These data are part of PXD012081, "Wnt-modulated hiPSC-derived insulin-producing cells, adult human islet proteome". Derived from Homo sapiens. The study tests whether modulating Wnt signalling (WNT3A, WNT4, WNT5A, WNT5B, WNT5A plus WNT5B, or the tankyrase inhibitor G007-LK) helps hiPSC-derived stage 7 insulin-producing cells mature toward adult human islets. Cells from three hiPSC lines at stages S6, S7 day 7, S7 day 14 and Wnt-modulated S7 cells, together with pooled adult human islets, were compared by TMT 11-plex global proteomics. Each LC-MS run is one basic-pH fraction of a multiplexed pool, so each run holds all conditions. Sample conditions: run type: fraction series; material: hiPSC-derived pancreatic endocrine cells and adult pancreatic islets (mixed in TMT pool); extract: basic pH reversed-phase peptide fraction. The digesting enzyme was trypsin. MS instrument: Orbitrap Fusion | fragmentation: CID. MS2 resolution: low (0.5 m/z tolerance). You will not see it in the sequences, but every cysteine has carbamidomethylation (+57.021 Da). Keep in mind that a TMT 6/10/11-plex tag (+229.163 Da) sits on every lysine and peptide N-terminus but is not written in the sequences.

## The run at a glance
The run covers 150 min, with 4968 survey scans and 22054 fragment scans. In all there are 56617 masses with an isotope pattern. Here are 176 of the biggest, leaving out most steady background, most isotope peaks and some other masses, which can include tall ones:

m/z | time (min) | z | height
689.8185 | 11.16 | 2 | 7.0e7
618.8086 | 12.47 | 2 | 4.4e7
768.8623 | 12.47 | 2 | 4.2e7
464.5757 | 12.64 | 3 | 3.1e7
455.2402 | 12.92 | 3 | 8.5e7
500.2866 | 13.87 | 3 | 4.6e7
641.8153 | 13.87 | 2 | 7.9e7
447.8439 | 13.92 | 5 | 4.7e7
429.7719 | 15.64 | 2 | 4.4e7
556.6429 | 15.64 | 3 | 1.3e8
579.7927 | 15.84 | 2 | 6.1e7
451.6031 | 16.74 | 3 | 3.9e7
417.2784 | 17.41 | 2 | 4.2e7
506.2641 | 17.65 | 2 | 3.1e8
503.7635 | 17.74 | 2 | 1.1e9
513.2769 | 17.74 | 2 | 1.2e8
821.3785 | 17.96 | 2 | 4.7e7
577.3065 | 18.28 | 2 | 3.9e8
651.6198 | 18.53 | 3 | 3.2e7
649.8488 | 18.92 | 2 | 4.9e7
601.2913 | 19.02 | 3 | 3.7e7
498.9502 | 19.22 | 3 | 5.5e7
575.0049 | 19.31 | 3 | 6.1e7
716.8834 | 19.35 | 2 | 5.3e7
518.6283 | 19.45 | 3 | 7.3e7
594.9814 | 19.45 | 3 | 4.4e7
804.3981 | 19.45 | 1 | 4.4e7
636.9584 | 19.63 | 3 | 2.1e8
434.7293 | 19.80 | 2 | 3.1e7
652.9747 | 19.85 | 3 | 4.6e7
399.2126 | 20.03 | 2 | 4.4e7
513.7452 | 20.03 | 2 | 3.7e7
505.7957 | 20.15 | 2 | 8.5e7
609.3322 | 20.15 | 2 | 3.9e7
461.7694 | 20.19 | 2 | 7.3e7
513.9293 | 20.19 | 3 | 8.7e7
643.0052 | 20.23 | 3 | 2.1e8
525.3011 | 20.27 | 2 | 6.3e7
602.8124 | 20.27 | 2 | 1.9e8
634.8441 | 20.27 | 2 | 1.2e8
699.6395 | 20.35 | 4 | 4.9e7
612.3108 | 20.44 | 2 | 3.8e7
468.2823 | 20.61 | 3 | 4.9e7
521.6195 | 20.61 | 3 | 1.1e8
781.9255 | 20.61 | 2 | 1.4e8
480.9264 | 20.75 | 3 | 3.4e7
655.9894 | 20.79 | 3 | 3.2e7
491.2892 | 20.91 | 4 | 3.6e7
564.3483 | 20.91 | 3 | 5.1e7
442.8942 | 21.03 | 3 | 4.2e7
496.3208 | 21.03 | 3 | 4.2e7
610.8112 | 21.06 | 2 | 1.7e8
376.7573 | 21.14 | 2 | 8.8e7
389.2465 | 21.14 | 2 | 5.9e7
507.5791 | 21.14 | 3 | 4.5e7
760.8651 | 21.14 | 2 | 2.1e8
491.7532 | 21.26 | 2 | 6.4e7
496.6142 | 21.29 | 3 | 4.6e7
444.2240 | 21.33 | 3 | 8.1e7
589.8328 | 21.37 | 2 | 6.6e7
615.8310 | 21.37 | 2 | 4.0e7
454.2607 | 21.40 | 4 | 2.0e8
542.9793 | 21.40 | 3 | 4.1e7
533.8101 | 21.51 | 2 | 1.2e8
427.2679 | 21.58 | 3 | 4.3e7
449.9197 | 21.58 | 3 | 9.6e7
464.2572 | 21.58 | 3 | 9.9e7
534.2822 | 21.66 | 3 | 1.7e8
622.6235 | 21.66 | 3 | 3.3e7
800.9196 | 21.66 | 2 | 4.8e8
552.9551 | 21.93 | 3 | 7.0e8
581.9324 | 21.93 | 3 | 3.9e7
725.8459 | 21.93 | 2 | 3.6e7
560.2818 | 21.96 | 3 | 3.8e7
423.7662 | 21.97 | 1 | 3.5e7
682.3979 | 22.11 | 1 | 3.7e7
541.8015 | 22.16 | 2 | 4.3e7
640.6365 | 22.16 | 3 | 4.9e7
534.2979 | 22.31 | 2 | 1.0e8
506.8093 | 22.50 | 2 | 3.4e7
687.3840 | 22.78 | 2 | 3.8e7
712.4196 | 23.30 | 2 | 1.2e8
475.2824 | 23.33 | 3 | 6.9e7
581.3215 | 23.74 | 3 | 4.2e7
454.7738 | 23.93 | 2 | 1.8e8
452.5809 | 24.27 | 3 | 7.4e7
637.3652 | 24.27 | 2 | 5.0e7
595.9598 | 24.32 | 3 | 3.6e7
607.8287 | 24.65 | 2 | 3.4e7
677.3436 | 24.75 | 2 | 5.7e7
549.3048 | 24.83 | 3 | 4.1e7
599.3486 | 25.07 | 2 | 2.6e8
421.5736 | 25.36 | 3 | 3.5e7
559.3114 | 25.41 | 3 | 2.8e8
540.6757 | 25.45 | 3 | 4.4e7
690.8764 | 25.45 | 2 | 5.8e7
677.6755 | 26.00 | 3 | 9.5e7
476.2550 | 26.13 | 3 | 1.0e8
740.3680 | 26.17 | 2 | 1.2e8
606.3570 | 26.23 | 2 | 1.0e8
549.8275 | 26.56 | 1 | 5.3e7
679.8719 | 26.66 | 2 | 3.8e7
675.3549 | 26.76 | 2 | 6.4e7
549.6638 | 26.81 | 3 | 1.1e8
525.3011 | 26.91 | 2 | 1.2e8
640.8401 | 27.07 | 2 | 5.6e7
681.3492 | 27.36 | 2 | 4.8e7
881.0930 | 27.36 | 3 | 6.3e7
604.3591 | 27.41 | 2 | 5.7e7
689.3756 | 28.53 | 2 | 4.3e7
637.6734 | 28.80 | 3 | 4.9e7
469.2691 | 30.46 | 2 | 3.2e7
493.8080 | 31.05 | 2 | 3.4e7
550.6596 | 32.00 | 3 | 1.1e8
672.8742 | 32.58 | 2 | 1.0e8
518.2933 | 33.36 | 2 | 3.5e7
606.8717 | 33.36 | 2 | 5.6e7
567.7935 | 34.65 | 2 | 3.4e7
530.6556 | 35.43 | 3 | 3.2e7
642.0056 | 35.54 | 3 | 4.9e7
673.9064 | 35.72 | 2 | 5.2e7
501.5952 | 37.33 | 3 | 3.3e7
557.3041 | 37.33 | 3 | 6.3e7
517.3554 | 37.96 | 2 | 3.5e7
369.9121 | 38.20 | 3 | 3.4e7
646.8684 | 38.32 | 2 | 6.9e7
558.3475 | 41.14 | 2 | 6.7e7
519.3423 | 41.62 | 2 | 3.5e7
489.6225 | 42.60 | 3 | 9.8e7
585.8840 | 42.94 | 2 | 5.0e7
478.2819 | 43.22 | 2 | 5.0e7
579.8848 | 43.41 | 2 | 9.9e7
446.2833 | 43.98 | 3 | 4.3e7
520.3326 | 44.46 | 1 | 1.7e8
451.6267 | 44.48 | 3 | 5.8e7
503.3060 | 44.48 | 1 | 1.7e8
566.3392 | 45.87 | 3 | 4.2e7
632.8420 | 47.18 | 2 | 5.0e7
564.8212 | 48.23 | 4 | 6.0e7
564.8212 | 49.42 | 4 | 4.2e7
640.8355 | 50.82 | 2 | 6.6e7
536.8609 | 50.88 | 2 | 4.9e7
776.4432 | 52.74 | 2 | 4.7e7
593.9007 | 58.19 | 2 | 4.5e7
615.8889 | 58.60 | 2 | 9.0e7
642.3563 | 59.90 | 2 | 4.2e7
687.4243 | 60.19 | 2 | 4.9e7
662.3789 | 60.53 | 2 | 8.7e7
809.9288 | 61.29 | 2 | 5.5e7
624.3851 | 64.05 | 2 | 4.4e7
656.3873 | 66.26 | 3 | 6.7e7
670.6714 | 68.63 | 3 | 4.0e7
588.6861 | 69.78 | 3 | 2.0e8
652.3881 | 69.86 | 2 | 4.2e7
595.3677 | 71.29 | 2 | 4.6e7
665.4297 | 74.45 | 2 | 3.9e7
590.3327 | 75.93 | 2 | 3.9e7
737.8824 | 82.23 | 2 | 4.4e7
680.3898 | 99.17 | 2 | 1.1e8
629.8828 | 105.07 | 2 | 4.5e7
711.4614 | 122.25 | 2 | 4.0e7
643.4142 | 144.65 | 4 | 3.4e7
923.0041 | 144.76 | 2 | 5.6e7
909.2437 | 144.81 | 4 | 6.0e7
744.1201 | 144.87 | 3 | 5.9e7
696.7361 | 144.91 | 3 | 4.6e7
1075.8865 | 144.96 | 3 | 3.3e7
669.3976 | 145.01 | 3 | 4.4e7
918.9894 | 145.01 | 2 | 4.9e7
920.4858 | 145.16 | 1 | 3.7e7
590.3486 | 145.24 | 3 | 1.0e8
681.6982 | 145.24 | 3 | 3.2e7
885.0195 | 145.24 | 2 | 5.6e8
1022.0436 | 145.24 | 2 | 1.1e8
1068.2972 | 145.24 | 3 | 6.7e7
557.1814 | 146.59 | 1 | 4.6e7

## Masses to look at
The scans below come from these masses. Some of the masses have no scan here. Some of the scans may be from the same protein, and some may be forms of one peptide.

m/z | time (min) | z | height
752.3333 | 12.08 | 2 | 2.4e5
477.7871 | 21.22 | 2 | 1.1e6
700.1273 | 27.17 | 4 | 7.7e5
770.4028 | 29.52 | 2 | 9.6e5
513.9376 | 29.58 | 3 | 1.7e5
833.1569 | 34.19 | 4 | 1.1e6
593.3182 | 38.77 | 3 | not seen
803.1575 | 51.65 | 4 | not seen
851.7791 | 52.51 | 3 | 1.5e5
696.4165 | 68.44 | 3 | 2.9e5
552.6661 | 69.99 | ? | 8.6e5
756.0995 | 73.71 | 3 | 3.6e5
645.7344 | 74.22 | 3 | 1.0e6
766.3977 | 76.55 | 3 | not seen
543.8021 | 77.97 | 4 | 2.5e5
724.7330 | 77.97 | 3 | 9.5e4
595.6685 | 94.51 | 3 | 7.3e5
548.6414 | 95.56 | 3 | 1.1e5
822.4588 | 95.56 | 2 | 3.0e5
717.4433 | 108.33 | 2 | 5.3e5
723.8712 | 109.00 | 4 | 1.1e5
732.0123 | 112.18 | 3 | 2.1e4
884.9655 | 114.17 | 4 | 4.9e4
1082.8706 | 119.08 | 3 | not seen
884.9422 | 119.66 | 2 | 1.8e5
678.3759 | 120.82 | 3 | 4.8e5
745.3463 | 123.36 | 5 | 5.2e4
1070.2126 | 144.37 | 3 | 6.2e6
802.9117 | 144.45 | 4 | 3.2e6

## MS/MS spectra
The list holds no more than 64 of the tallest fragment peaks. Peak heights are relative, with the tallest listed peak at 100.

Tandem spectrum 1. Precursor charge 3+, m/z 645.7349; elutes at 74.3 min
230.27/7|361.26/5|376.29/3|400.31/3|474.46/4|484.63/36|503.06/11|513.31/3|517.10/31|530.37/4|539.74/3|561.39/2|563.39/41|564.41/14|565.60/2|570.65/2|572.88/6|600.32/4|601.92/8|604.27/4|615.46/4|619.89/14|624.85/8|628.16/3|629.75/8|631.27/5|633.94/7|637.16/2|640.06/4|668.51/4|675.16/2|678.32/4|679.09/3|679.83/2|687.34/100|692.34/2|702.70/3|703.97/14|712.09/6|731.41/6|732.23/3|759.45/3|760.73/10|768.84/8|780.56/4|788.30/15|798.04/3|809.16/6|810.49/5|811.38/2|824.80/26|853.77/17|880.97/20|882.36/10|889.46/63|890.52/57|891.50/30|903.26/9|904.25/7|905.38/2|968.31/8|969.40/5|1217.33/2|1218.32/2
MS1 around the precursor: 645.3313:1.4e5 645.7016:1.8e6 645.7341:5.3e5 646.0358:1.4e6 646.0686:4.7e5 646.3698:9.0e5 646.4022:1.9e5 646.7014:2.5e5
Interpretation: GIISPVGDAYKK
How sure: 99%
Close rivals: none found
From: Nicotinamide/nicotinic acid mononucleotide adenylyltransferase 1 (NMNAT1, Q9HAN9)
Fragment matches:
  376.29 y1
  400.31 b2
  484.63 b8(2+) or y4(2+)
  513.31 b3
  600.32 b4
  601.92 b10(2+)
  619.89 y7(2+)
  668.51 y8(2+)
  712.09 y9(2+)
  768.84 y10(2+)
  780.56 b11(2+)
  824.80 y11(2+)
  853.77 b7

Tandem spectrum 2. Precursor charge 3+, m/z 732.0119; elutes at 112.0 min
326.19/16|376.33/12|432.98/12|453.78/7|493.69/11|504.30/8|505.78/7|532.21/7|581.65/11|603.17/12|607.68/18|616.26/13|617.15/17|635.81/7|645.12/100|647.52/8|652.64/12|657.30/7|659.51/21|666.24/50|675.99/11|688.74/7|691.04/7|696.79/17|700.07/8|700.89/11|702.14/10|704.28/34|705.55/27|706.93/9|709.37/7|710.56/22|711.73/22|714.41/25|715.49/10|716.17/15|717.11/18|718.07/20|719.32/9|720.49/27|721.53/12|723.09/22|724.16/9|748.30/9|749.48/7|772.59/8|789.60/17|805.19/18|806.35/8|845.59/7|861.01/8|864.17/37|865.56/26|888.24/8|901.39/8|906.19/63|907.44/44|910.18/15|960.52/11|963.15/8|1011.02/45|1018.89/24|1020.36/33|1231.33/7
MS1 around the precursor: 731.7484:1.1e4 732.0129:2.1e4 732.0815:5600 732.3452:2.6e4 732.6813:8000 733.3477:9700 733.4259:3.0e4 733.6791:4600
Interpretation: SLMDETPLDVCGDEEVR
How sure: 99%
Close rivals: none found
From: Protein phosphatase 1 regulatory subunit 16A (PPP1R16A, Q96I34)
Fragment matches:
  453.78 b6(2+)
  532.21 y4
  616.26 b9(2+)
  635.81 y11-H2O(2+)
  645.12 y11(2+)
  666.24 b10(2+)
  704.28 y6
  805.19 b5
  806.35 b5 13C
  864.17 y7
  888.24 b6-H2O
  906.19 b6
  963.15 y8
  1231.33 b9

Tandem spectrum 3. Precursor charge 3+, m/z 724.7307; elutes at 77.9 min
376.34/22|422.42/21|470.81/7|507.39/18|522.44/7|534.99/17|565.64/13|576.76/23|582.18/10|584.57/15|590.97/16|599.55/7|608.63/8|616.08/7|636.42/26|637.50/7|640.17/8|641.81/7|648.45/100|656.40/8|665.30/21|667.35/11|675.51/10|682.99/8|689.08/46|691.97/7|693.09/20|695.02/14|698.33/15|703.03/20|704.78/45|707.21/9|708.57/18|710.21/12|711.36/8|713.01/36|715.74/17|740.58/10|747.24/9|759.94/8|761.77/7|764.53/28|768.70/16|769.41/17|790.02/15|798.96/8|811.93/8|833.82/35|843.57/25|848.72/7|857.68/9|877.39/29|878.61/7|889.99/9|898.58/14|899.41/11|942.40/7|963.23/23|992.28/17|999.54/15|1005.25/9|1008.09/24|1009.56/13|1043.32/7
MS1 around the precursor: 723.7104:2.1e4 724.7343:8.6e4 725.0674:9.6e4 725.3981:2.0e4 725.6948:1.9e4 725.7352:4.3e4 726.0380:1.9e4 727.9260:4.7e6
Interpretation: LRGTADVTHDLQEMK
How sure: 99%
Close rivals: none found
From: Solute carrier family 2, facilitated glucose transporter member 1 (SLC2A1, P11166)
Fragment matches:
  376.34 y1
  422.42 b6(2+)
  507.39 y2
  522.44 b8(2+)
  565.64 y7(2+)
  590.97 b9(2+)
  616.08 y8(2+)
  636.42 y3
  637.50 y3 13C
  648.45 b10(2+)
  656.40 y9-H2O(2+)
  704.78 b11(2+)
  764.53 y4
  833.82 b13(2+)
  843.57 b6

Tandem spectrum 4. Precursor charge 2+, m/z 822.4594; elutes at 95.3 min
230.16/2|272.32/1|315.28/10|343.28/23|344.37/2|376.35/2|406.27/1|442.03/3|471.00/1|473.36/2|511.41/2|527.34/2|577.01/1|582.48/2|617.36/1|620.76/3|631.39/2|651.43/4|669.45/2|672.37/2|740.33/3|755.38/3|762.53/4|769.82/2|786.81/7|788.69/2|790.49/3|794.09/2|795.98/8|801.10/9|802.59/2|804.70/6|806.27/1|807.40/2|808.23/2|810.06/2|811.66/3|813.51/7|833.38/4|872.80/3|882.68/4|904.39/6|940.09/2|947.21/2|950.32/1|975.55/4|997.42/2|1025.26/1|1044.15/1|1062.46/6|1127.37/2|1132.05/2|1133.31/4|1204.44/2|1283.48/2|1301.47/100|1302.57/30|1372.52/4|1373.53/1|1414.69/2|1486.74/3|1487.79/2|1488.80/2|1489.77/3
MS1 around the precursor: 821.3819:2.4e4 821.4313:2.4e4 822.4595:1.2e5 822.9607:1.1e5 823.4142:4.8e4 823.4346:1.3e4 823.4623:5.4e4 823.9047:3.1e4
Interpretation: IPAASAAAMNLASAR
How sure: 99%
Close rivals: none found
From: Serine/arginine repetitive matrix protein 2 (SRRM2, Q9UQ35)
Fragment matches:
  315.28 a1
  343.28 b1
  582.48 b4
  631.39 y6
  740.33 b6
  762.53 y7
  811.66 b7
  813.51 precursor-H2O(2+)
  833.38 y8
  882.68 b8
  904.39 y9
  975.55 y10
  1062.46 y11
  1204.44 y13
  1301.47 y14
  1302.57 y14 13C

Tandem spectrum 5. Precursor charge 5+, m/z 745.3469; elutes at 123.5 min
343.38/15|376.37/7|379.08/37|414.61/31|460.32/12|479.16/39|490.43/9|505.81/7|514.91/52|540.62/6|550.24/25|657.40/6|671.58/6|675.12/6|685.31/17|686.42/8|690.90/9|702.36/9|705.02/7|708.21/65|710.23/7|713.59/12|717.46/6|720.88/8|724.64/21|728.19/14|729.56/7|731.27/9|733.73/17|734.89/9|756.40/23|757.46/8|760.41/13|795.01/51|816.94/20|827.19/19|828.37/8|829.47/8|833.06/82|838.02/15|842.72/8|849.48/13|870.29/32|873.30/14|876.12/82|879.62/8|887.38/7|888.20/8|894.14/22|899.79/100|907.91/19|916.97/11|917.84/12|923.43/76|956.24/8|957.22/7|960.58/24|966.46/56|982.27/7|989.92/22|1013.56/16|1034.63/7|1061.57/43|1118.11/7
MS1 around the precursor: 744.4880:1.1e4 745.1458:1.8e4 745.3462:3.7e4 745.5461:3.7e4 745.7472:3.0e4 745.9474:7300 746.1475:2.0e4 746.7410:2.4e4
Interpretation: TEPQAAEAAENFLPDEDVHCDCLVAFGHHGR picked at isotope +1
How sure: 35%
Close rivals: none found
From: Fanconi anemia core complex-associated protein 100 (FAAP100, Q0VG06), if the peptide is right
Fragment matches:
  460.32 b2
  657.40 a4
  685.31 b4
  686.42 b4 13C
  710.23 y6
  756.40 b5
  757.46 b5 13C
  833.06 y14(2+)
  907.91 b15(2+)

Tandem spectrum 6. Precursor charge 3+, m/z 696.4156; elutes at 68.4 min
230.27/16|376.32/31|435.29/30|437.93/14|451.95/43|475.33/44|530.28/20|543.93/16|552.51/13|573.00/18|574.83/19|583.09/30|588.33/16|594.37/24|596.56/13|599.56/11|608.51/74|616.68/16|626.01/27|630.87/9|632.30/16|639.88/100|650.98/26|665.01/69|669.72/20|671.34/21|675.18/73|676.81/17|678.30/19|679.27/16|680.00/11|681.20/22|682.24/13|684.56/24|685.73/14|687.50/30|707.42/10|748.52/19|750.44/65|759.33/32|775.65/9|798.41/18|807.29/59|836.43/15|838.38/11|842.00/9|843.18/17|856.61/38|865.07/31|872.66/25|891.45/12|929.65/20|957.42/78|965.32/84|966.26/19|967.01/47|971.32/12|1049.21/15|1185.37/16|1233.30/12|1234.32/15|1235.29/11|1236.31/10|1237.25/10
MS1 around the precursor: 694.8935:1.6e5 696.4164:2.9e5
Interpretation: EGKEPSEIGNLVK
How sure: 99%
Close rivals: none found
From: Microtubule-actin cross-linking factor 1, isoforms 1/2/3/4/5 (MACF1, Q9UPN3)
Fragment matches:
  376.32 y1
  451.95 b4(2+)
  475.33 y2
  543.93 b6(2+)
  588.33 y3
  599.56 b7-H2O(2+)
  608.51 b7(2+)
  665.01 b8(2+)
  684.56 b9-H2O(2+) or y4-H2O
  750.44 b10(2+)
  759.33 y5
  807.29 b11(2+)
  836.43 y11(2+)
  856.61 b12(2+)
  865.07 y12(2+)
  872.66 y6

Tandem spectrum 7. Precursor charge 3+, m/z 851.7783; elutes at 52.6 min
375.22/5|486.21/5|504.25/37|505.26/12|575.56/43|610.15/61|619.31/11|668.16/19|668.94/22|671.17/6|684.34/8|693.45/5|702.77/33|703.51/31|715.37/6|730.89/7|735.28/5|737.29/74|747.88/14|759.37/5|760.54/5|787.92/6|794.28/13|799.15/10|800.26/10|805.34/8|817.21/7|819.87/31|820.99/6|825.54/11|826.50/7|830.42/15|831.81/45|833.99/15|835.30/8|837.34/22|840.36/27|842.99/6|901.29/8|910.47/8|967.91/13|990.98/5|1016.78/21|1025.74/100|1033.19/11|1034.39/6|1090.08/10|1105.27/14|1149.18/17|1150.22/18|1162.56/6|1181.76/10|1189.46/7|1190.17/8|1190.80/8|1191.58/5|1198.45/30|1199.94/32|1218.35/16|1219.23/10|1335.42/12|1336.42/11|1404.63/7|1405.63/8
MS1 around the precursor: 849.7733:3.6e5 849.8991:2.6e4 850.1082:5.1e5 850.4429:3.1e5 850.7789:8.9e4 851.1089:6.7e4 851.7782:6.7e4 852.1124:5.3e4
Interpretation: DAYRPTTDADKIEDEVTR
How sure: 99%
Close rivals: none found
From: Microtubule-actin cross-linking factor 1, isoforms 1/2/3/4/5 (MACF1, Q9UPN3)
Fragment matches:
  504.25 y4
  505.26 y4 13C
  575.56 b8(2+)
  668.16 b10(2+)
  702.77 y10(2+)
  735.28 b4
  747.88 y6
  842.99 y7-H2O
  967.91 b13(2+)
  1025.74 b14(2+)
  1090.08 b15(2+)
  1105.27 y17(2+)
  1149.18 b8
  1190.17 b17(2+)
  1218.35 y8
  1219.23 y8 13C
  1335.42 b10
  1336.42 b10 13C
  1404.63 y10
  1405.63 y10 13C

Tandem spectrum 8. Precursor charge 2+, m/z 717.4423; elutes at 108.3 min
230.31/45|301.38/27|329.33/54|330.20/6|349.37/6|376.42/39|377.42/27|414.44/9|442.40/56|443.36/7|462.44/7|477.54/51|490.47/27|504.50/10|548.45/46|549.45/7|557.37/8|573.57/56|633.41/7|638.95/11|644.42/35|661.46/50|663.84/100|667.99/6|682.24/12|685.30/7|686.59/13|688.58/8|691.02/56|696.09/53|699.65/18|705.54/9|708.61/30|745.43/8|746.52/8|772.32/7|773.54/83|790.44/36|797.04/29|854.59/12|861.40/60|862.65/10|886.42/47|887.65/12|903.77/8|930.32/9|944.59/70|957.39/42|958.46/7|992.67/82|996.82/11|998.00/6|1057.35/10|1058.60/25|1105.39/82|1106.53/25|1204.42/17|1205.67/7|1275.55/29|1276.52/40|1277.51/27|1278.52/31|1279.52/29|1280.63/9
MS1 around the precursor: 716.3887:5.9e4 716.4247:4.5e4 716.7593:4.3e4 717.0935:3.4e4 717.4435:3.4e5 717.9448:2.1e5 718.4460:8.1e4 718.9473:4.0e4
Interpretation: VIMAELATK
How sure: 99%
Close rivals: none found
From: Nicotinamide/nicotinic acid mononucleotide adenylyltransferase 1 (NMNAT1, Q9HAN9)
Fragment matches:
  301.38 a1
  329.33 b1
  376.42 y1
  414.44 a2
  442.40 b2
  443.36 b2 13C
  477.54 y2
  548.45 y3
  549.45 y3 13C
  573.57 b3
  644.42 b4
  661.46 y4
  708.61 precursor-H2O(2+)
  773.54 b5
  790.44 y5
  861.40 y6
  886.42 b6
  992.67 y7
  1058.60 b8

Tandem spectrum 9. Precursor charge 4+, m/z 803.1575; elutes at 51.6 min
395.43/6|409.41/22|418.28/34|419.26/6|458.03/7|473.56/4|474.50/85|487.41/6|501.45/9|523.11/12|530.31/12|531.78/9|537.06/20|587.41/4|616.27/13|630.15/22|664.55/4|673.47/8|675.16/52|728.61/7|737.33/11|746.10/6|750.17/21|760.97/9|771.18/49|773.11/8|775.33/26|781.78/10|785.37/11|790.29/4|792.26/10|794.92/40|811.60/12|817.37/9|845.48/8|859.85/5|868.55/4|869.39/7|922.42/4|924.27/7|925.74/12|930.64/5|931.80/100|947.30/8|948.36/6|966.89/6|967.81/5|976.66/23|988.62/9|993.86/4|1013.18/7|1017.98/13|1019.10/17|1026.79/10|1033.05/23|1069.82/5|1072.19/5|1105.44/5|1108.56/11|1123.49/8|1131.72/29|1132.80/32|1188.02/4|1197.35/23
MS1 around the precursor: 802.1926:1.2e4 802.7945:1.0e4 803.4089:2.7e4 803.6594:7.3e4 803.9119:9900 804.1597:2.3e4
Interpretation: KTEPSAWSQDTGDANTN[Deamidated]GKDWGR
How sure: 98%
Close rivals: none found
From: Protein LYRIC (MTDH, Q86UE4)
Fragment matches:
  409.41 b3(2+)
  418.28 y3
  419.26 y3 13C
  458.03 b4(2+)
  474.50 y6(2+)
  501.45 b5(2+)
  531.78 y7(2+)
  537.06 b6(2+)
  587.41 b1
  630.15 b7(2+)
  673.47 b8(2+)
  675.16 y10(2+)
  737.33 y18(3+) or b9(2+)
  760.97 y12(2+)
  794.92 b10(2+)
  811.60 y13(2+)
  817.37 b3
  845.48 b11(2+)
  931.80 b13(2+) or b20(3+)
  947.30 y6
  948.36 y6 13C
  966.89 b14(2+)
  976.66 y16(2+)
  1069.82 y17(2+)
  1197.35 y20(2+)

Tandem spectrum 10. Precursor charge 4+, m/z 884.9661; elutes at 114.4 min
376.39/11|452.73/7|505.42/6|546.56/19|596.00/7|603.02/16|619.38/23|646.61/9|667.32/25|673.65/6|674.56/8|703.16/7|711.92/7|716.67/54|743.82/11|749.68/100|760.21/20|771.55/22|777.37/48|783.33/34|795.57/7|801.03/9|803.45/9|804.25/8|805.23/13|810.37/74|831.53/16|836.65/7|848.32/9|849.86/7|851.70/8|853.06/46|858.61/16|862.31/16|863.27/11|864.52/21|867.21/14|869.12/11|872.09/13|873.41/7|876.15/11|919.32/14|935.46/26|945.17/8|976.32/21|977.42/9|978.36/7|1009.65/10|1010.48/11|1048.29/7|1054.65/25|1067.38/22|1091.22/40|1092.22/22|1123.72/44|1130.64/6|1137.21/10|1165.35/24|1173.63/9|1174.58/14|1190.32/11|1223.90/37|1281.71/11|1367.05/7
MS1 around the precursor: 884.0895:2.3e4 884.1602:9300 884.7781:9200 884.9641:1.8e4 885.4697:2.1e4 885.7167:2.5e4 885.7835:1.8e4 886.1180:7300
Interpretation: SGKGDSTLQVSSGLNENLTVN[Deamidated]GGGWNEK
How sure: 20%
Close rivals: SGKGDSTLQVSSGLN[Deamidated]ENLTVNGGGWNEK (prob. 20%)
The doubt is over which residue is modified.
From: Protein LYRIC (MTDH, Q86UE4), if the peptide is right
Fragment matches, taking the likeliest candidate:
  546.56 b7(2+) or y8(2+)
  596.00 y9(2+)
  603.02 b8(2+)
  619.38 y3
  716.67 b10(2+)
  803.45 b12(2+)
  805.23 y4
  862.31 y5
  863.27 y5 13C
  919.32 y6
  945.17 b15(2+)
  976.32 y7
  977.42 y7 13C
  1009.65 y17(2+) or b16(2+)
  1067.38 b17(2+)
  1091.22 y8
  1092.22 y8 13C
  1123.72 b18(2+)
  1174.58 b19(2+)
  1190.32 y9
  1223.90 b20(2+) or y21(2+)

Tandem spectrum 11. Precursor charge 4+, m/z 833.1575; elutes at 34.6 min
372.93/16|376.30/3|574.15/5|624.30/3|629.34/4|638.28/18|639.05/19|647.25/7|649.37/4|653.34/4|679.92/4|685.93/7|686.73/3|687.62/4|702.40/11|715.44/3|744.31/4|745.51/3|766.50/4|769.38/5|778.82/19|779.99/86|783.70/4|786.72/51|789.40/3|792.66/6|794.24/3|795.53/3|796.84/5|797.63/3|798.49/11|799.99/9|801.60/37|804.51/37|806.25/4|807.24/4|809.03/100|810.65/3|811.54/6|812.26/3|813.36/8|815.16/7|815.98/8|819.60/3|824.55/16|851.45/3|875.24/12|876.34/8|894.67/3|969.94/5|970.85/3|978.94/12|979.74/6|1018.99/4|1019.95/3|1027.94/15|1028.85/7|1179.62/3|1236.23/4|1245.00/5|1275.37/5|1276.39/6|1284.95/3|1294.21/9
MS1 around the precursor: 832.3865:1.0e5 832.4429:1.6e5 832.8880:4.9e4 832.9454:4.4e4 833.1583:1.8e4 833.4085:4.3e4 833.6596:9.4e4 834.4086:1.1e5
Interpretation: RGEGDAPFSEPGTTSTQRPSS[Phospho]PETATK
How sure: 70%
Close rivals: RGEGDAPFSEPGTTSTQRPS[Phospho]SPETATK (prob. 15%); RGEGDAPFSEPGTTS[Phospho]TQRPSSPETATK (prob. 5%)
The doubt is over which residue is modified.
From: Serine/arginine repetitive matrix protein 2 (SRRM2, Q9UQ35)
Fragment matches, taking the likeliest candidate:
  372.93 b5(2+)
  638.28 b10(2+)
  649.37 y4
  744.31 b5
  809.03 precursor-H3PO4(4+)
  815.16 b6
  815.98 b14(2+)
  875.24 y6
  876.34 y6 13C
  978.94 y17-H3PO4(2+)
  1027.94 y17(2+)
  1275.37 b10
  1276.39 b22(2+)

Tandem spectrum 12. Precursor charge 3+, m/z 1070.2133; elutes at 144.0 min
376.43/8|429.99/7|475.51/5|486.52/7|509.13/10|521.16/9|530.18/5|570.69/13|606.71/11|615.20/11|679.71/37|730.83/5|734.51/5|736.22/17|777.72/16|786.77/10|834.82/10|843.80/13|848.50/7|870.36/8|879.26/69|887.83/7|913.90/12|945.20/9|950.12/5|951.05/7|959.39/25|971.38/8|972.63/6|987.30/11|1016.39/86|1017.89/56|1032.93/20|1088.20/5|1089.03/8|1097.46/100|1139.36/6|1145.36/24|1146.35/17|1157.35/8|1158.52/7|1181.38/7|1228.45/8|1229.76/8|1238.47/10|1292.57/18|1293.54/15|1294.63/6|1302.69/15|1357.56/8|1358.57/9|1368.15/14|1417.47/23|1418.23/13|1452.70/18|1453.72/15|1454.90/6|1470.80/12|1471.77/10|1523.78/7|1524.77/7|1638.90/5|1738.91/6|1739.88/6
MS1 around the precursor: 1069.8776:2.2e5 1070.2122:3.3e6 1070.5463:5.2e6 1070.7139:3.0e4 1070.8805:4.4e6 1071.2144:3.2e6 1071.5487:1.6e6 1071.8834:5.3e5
Interpretation: AYHEQLSVAEITNACFEPANQMVK
How sure: 99%
Close rivals: none found
From: Tubulin alpha-1B chain (TUBA1B, P68363) (or a close relative)
Fragment matches:
  376.43 y1
  429.99 b5(2+)
  475.51 y2
  486.52 b6(2+)
  509.13 y7(2+)
  615.20 b9(2+)
  679.71 b10(2+)
  734.51 y4
  736.22 b11(2+)
  777.72 b12-H2O(2+) or b12-NH3(2+)
  786.77 b12(2+)
  834.82 b13-NH3(2+) or b13-H2O(2+)
  843.80 b13(2+)
  848.50 y5
  879.26 b14(2+)
  950.12 b15-H2O(2+)
  959.39 b15(2+)
  971.38 b6
  1016.39 y7
  1017.89 y16-H2O(2+) or y16-NH3(2+)
  1032.93 b16(2+)
  1088.20 b17-H2O(2+)
  1097.46 b17(2+)
  1145.36 y8 or b18(2+)
  1157.35 b8
  1158.52 b8 13C
  1181.38 b19(2+)
  1228.45 b9
  1238.47 b20(2+)
  1292.57 y9
  1293.54 y9 13C
  1357.56 b10
  1358.57 b22-H2O(2+)
  1417.47 b23(2+)
  1452.70 y10
  1470.80 b11
  1471.77 b11 13C
  1523.78 y11
  1524.77 y11 13C

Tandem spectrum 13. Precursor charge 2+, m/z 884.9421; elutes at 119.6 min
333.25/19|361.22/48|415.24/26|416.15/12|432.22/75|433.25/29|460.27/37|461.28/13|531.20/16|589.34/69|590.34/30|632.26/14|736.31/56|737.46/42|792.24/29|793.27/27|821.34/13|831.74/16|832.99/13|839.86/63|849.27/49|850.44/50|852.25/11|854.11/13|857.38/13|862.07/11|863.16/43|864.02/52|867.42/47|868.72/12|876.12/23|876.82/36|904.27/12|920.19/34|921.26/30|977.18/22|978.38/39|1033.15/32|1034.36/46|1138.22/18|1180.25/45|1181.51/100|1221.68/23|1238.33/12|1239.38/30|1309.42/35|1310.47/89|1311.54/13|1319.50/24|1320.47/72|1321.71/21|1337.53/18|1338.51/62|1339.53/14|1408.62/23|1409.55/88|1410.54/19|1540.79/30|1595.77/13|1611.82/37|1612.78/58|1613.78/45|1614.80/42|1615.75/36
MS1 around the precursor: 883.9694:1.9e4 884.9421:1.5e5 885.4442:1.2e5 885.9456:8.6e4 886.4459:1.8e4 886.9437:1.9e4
Interpretation: MVEFLQCTVPCR
How sure: 99%
Close rivals: none found
From: 60S ribosomal export protein NMD3 (NMD3, Q96D46)
Fragment matches:
  333.25 a1
  361.22 b1
  415.24 y3-NH3
  432.22 y3
  433.25 y3 13C
  460.27 b2
  461.28 b2 13C
  531.20 y4
  589.34 b3
  590.34 b3 13C
  632.26 y5
  736.31 b4
  792.24 y6
  876.12 precursor-H2O(2+)
  1221.68 b8-NH3
  1309.42 y10
  1337.53 b9
  1408.62 y11

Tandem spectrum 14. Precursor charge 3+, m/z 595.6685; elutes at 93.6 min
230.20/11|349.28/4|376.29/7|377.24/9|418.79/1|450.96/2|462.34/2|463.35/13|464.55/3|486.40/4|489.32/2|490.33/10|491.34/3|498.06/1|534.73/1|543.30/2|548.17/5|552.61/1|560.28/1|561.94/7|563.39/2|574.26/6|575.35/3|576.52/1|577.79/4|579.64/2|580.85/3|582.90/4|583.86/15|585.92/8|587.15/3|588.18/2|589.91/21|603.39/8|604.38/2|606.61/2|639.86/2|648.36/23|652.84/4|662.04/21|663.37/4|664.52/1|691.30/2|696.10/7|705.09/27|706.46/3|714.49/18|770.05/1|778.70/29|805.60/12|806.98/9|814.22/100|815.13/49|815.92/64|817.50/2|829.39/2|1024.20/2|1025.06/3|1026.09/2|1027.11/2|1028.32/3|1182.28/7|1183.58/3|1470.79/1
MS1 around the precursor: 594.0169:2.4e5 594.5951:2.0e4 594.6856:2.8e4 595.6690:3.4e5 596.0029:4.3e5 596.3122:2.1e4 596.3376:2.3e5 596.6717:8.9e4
Interpretation: FLIPNASQAESK, carrying a sodium ion in place of a proton (+21.982 Da) at an undetermined site
How sure: 90%
Close rivals: none found
From: 14-3-3 protein zeta/delta (YWHAZ, P63104)
Fragment matches:
  349.28 a1
  376.29 y1
  377.24 b1
  462.34 a2
  463.35 y2
  486.40 y7(2+)
  490.33 b2
  491.34 b2 13C
  582.90 y9-H2O(2+)
  589.91 precursor-H2O(3+)
  603.39 b3
  604.38 b3 13C
  648.36 y10(2+)
  652.84 b10-H2O(2+)
  662.04 b10(2+)
  705.09 y11(2+)

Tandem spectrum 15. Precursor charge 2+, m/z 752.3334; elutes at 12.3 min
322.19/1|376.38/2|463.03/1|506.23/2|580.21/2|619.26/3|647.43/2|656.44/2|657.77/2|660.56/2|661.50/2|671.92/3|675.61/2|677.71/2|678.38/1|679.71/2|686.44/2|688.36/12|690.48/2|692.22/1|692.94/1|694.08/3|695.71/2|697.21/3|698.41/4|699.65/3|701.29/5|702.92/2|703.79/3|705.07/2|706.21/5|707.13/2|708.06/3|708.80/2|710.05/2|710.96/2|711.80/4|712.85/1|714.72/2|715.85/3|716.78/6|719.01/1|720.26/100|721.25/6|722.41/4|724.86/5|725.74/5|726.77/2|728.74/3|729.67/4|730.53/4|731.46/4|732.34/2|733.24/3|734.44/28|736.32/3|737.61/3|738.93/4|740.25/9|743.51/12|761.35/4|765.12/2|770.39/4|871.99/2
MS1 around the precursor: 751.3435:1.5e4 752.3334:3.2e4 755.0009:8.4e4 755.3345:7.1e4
Interpretation: M[Oxidation]EGSDFESSGGR
How sure: 90%
Close rivals: none found
From: Inhibitor of growth protein 5 (ING5, Q8WYH8)
Fragment matches:
  506.23 b2
  743.51 precursor-H2O(2+)

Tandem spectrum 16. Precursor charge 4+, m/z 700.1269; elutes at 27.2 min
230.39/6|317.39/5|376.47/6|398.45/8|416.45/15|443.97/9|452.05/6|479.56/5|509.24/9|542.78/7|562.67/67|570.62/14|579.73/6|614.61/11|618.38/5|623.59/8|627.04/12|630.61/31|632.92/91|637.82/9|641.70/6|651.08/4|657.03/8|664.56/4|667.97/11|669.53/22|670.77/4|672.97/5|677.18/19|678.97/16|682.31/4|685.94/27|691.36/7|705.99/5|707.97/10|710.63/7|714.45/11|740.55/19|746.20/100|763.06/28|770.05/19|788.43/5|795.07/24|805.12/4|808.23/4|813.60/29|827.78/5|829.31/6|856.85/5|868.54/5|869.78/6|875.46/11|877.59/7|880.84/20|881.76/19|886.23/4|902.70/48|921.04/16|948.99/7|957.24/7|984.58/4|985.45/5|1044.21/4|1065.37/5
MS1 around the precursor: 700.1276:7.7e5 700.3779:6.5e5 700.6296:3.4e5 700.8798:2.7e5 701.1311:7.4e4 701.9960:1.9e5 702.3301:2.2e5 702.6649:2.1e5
Interpretation: SVPGVCGASQTHQKPQN[Deamidated]GEK
How sure: 98%
Close rivals: none found
From: Probable ATP-dependent RNA helicase DDX52 (DDX52, Q9Y2R4)
Fragment matches:
  317.39 b1
  376.47 y1
  398.45 b2-H2O
  416.45 b2
  443.97 b7(2+)
  452.05 y6(2+)
  562.67 y3
  570.62 b4
  614.61 y12(3+)
  630.61 y7(2+)
  632.92 b14(3+)
  637.82 b11(2+)
  669.53 b5
  705.99 b12(2+)
  707.97 b16(3+)
  746.20 b17(3+)
  770.05 b13(2+)
  795.07 y18(3+)
  813.60 y10(2+)
  877.59 y11(2+)
  902.70 y6
  921.04 y12(2+)
  985.45 y14(2+)
  1065.37 y15(2+)

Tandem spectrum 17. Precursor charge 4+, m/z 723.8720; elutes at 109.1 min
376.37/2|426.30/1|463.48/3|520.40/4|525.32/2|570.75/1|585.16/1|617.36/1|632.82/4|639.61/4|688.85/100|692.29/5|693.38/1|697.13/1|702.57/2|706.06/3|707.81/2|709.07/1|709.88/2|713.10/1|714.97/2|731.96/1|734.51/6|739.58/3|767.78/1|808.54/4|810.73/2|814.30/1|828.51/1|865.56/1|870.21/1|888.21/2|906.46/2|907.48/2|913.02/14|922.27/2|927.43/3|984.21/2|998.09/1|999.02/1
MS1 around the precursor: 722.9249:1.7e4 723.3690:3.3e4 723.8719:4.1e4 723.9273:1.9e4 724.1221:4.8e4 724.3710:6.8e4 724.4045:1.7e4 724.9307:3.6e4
Interpretation: FEADLKDKMEGSDFESSGGR
How sure: 99%
Close rivals: none found
From: Inhibitor of growth protein 5 (ING5, Q8WYH8)
Fragment matches:
  376.37 y4
  463.48 y5
  639.61 b7(2+)
  739.58 y7
  808.54 y13(2+)

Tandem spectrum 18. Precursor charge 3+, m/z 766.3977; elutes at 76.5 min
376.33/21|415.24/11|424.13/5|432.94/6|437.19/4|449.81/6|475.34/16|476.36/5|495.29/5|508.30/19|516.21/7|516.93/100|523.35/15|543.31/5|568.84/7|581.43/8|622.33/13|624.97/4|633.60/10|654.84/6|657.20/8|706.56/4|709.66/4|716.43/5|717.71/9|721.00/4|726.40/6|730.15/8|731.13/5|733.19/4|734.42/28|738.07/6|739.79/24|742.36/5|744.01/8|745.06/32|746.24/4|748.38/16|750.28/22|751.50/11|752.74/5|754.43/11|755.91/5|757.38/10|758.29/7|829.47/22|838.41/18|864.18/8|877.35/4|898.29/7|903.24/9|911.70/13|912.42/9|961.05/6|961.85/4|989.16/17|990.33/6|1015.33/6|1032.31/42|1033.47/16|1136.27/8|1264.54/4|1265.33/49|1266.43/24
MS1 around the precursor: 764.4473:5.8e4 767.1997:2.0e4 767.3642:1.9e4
Interpretation: AEITNACFEPANQM[Oxidation]VK
How sure: 99%
Close rivals: none found
From: Tubulin alpha-1B chain (TUBA1B, P68363) (or a close relative)
Fragment matches:
  376.33 y1
  415.24 b6(2+)
  475.34 y2
  476.36 y2 13C
  516.93 y7(2+)
  543.31 b3
  568.84 b8(2+)
  581.43 y8(2+)
  622.33 y3
  633.60 b9(2+)
  654.84 y9(2+)
  717.71 b11(2+)
  750.28 y4
  829.47 b6
  838.41 b13(2+)
  911.70 b14(2+)
  1032.31 y7
  1033.47 y7 13C
  1136.27 b8
  1265.33 b9
  1266.43 b9 13C

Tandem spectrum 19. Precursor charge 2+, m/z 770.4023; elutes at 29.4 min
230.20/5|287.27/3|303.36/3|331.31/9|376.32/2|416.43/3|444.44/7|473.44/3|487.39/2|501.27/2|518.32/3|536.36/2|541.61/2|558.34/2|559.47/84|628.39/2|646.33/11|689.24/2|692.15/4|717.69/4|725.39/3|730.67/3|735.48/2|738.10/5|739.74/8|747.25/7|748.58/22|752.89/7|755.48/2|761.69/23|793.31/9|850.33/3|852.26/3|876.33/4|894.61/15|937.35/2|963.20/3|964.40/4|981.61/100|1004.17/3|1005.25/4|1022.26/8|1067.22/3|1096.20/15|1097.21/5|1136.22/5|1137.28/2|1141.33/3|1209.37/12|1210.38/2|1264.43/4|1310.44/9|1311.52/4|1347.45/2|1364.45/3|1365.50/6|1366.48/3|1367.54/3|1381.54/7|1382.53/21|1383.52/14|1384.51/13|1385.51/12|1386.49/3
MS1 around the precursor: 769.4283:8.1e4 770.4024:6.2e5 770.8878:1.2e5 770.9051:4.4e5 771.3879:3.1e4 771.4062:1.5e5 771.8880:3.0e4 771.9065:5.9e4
Interpretation: TIDSFTQNQTR
How sure: 99%
Close rivals: none found
From: Kinase D-interacting substrate of 220 kDa (KIDINS220, Q9ULH0)
Fragment matches:
  303.36 a1
  331.31 b1
  416.43 a2
  444.44 b2
  501.27 y4-NH3
  518.32 y4
  559.47 b3
  646.33 y5 or b4
  747.25 y6
  761.69 precursor-H2O(2+)
  793.31 b5
  894.61 b6 or y7
  964.40 y8-NH3
  981.61 y8
  1022.26 b7
  1096.20 y9
  1097.21 y9 13C
  1209.37 y10
  1210.38 y10 13C
  1264.43 b9
  1365.50 b10
  1366.48 b10 13C

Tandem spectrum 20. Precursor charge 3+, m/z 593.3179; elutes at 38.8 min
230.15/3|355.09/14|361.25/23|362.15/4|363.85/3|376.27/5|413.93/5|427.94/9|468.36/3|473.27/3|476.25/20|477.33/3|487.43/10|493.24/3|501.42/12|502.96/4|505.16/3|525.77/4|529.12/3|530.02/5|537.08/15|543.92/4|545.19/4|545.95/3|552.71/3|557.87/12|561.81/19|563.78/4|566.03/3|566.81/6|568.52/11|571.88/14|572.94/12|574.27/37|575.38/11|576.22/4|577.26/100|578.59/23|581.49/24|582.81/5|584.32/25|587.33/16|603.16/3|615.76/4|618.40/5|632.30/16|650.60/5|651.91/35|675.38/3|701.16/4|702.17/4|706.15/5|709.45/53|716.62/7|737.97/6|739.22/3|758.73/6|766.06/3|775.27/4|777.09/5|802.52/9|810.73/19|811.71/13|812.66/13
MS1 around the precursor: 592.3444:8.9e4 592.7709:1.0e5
Interpretation: RVLQQFADN[Deamidated]DVSR
How sure: 98%
Close rivals: none found
From: Peroxisomal multifunctional enzyme type 2 (HSD17B4, P51659)
Fragment matches:
  361.25 y3
  362.15 y3 13C
  427.94 b5(2+)
  468.36 b2-NH3
  476.25 y4
  477.33 y4 13C
  501.42 b6(2+)
  537.08 b7(2+)
  574.27 y5-NH3
  575.38 y5-NH3 13C
  581.49 b3-NH3
  587.33 precursor-H2O(3+)
  651.91 b9(2+)
  706.15 y6
  709.45 b10(2+)
  802.52 b12(2+)

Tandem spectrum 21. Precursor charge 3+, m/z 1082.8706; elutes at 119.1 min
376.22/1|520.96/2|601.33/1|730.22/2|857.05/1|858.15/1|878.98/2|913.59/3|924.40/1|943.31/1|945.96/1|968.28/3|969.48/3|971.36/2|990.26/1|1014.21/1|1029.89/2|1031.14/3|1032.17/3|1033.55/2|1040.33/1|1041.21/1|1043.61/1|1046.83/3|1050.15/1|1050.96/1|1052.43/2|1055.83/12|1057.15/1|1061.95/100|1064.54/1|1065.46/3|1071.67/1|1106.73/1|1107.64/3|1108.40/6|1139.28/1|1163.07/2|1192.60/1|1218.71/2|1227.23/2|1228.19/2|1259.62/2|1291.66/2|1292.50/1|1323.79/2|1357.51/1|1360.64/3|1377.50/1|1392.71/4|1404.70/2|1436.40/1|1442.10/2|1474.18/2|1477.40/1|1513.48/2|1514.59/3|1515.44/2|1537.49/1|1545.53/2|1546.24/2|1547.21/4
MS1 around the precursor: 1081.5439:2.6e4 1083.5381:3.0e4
Interpretation: AYHEQLSVAEITNACFEPANQM[Oxidation]VK + a sodium ion in place of a proton (+21.982 Da) (site open)
How sure: 30%
Close rivals: AYHEQLSVAEITNACFEP[Oxidation]ANQMVK and a sodium ion in place of a proton (+21.982 Da), position not fixed by the fragments (prob. 10%)
The doubt is over which residue is modified.
From: Tubulin alpha-1B chain (TUBA1B, P68363) (or a close relative), if the peptide is right
Fragment matches, taking the likeliest candidate:
  730.22 b4
  1108.40 b17(2+)
  1323.79 y21(2+)
  1474.18 y23(2+)

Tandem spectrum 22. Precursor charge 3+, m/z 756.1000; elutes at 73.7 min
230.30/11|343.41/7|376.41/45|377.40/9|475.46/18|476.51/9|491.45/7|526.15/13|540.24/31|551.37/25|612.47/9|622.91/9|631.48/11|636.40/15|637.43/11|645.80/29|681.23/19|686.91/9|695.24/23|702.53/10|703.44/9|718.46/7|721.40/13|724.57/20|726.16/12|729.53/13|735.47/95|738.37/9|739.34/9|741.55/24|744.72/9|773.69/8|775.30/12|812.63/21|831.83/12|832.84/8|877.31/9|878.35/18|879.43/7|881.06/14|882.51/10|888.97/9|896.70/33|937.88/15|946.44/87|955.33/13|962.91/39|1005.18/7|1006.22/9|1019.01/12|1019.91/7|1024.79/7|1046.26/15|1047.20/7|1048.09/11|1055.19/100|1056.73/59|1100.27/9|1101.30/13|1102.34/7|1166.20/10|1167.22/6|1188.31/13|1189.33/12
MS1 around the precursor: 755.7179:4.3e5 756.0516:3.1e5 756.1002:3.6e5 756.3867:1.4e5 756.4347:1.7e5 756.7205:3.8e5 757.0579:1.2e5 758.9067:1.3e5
Interpretation: LYSQKPNVCNLDK
How sure: 99%
Close rivals: none found
From: Nucleic acid dioxygenase ALKBH1 (ALKBH1, Q13686)
Fragment matches:
  343.41 b1
  376.41 y1
  377.40 y1 13C
  491.45 y2
  540.24 b5(2+)
  645.80 b7(2+)
  695.24 b8(2+)
  718.46 y4
  721.40 b4
  773.69 y9(2+)
  775.30 b9(2+)
  831.83 b10(2+)
  878.35 y5
  879.43 y5 13C
  881.06 y11(2+)
  888.97 b11(2+)
  946.44 b12(2+)
  962.91 y12(2+)

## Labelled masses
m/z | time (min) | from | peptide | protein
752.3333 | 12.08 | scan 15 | M[Oxidation]EGSDFESSGGR | ING5
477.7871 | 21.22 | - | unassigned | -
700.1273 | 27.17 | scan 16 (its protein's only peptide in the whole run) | SVPGVCGASQTHQKPQN[Deamidated]GEK | DDX52 (rests on one peptide)
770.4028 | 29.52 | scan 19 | TIDSFTQNQTR | KIDINS220
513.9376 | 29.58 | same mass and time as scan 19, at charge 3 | TIDSFTQNQTR | KIDINS220
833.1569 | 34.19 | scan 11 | RGEGDAPFSEPGTTSTQRPSS[Phospho]PETATK (site uncertain) | SRRM2
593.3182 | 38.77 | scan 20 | RVLQQFADN[Deamidated]DVSR | HSD17B4
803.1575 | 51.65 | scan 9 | KTEPSAWSQDTGDANTN[Deamidated]GKDWGR | MTDH
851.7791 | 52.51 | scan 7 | DAYRPTTDADKIEDEVTR | MACF1
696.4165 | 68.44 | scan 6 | EGKEPSEIGNLVK | MACF1
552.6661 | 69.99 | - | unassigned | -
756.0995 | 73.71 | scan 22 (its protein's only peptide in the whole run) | LYSQKPNVCNLDK | ALKBH1 (rests on one peptide)
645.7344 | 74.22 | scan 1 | GIISPVGDAYKK | NMNAT1
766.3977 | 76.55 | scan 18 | AEITNACFEPANQM[Oxidation]VK | TUBA1B (or a close relative)
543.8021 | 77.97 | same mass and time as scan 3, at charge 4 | LRGTADVTHDLQEMK | SLC2A1
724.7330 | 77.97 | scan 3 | LRGTADVTHDLQEMK | SLC2A1
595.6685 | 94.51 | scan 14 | FLIPNASQAESK plus a sodium ion in place of a proton (+21.982 Da), site not determined | YWHAZ
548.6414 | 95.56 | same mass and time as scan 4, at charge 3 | IPAASAAAMNLASAR | SRRM2
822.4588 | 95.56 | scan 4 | IPAASAAAMNLASAR | SRRM2
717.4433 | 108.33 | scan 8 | VIMAELATK | NMNAT1
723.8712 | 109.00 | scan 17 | FEADLKDKMEGSDFESSGGR | ING5
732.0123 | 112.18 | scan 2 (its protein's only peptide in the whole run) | SLMDETPLDVCGDEEVR | PPP1R16A (rests on one peptide)
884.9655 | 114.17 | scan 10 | SGKGDSTLQVSSGLNENLTVN[Deamidated]GGGWNEK (only a guess) | MTDH, if the peptide is right
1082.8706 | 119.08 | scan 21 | AYHEQLSVAEITNACFEPANQM[Oxidation]VK with a sodium ion in place of a proton (+21.982 Da) (unlocalised) (only a guess) | TUBA1B (or a close relative), if the peptide is right
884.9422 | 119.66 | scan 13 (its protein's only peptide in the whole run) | MVEFLQCTVPCR | NMD3 (rests on one peptide)
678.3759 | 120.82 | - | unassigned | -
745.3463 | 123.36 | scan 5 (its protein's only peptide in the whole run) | TEPQAAEAAENFLPDEDVHCDCLVAFGHHGR picked at isotope +1 (only a guess) | FAAP100, if the peptide is right (rests on one peptide)
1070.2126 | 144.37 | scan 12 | AYHEQLSVAEITNACFEPANQMVK | TUBA1B (or a close relative)
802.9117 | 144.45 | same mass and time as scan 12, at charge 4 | AYHEQLSVAEITNACFEPANQMVK | TUBA1B (or a close relative)

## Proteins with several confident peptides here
- Scans 1 and 8: 2 peptides of Nicotinamide/nicotinic acid mononucleotide adenylyltransferase 1 (NMNAT1, Q9HAN9). These scans cover residues 46-57 and 67-75 of its 279 residues.
- Scans 4 and 11: 2 peptides of Serine/arginine repetitive matrix protein 2 (SRRM2, Q9UQ35). These scans cover residues 303-329 and 2232-2246 of its 2752 residues.
- Scans 6 and 7: 2 peptides of Microtubule-actin cross-linking factor 1, isoforms 1/2/3/4/5 (MACF1, Q9UPN3). These scans cover residues 3958-3970 and 7111-7128 of its 7388 residues.
- Scans 12 and 18: 2 peptides of Tubulin alpha-1B chain (TUBA1B, P68363). These scans cover residues 281-304 of its 451 residues. Each could also come from a close relative. Scan 21 may belong here too.
- Scans 15 and 17: 2 peptides of Inhibitor of growth protein 5 (ING5, Q8WYH8). These scans cover residues 107-126 of its 240 residues.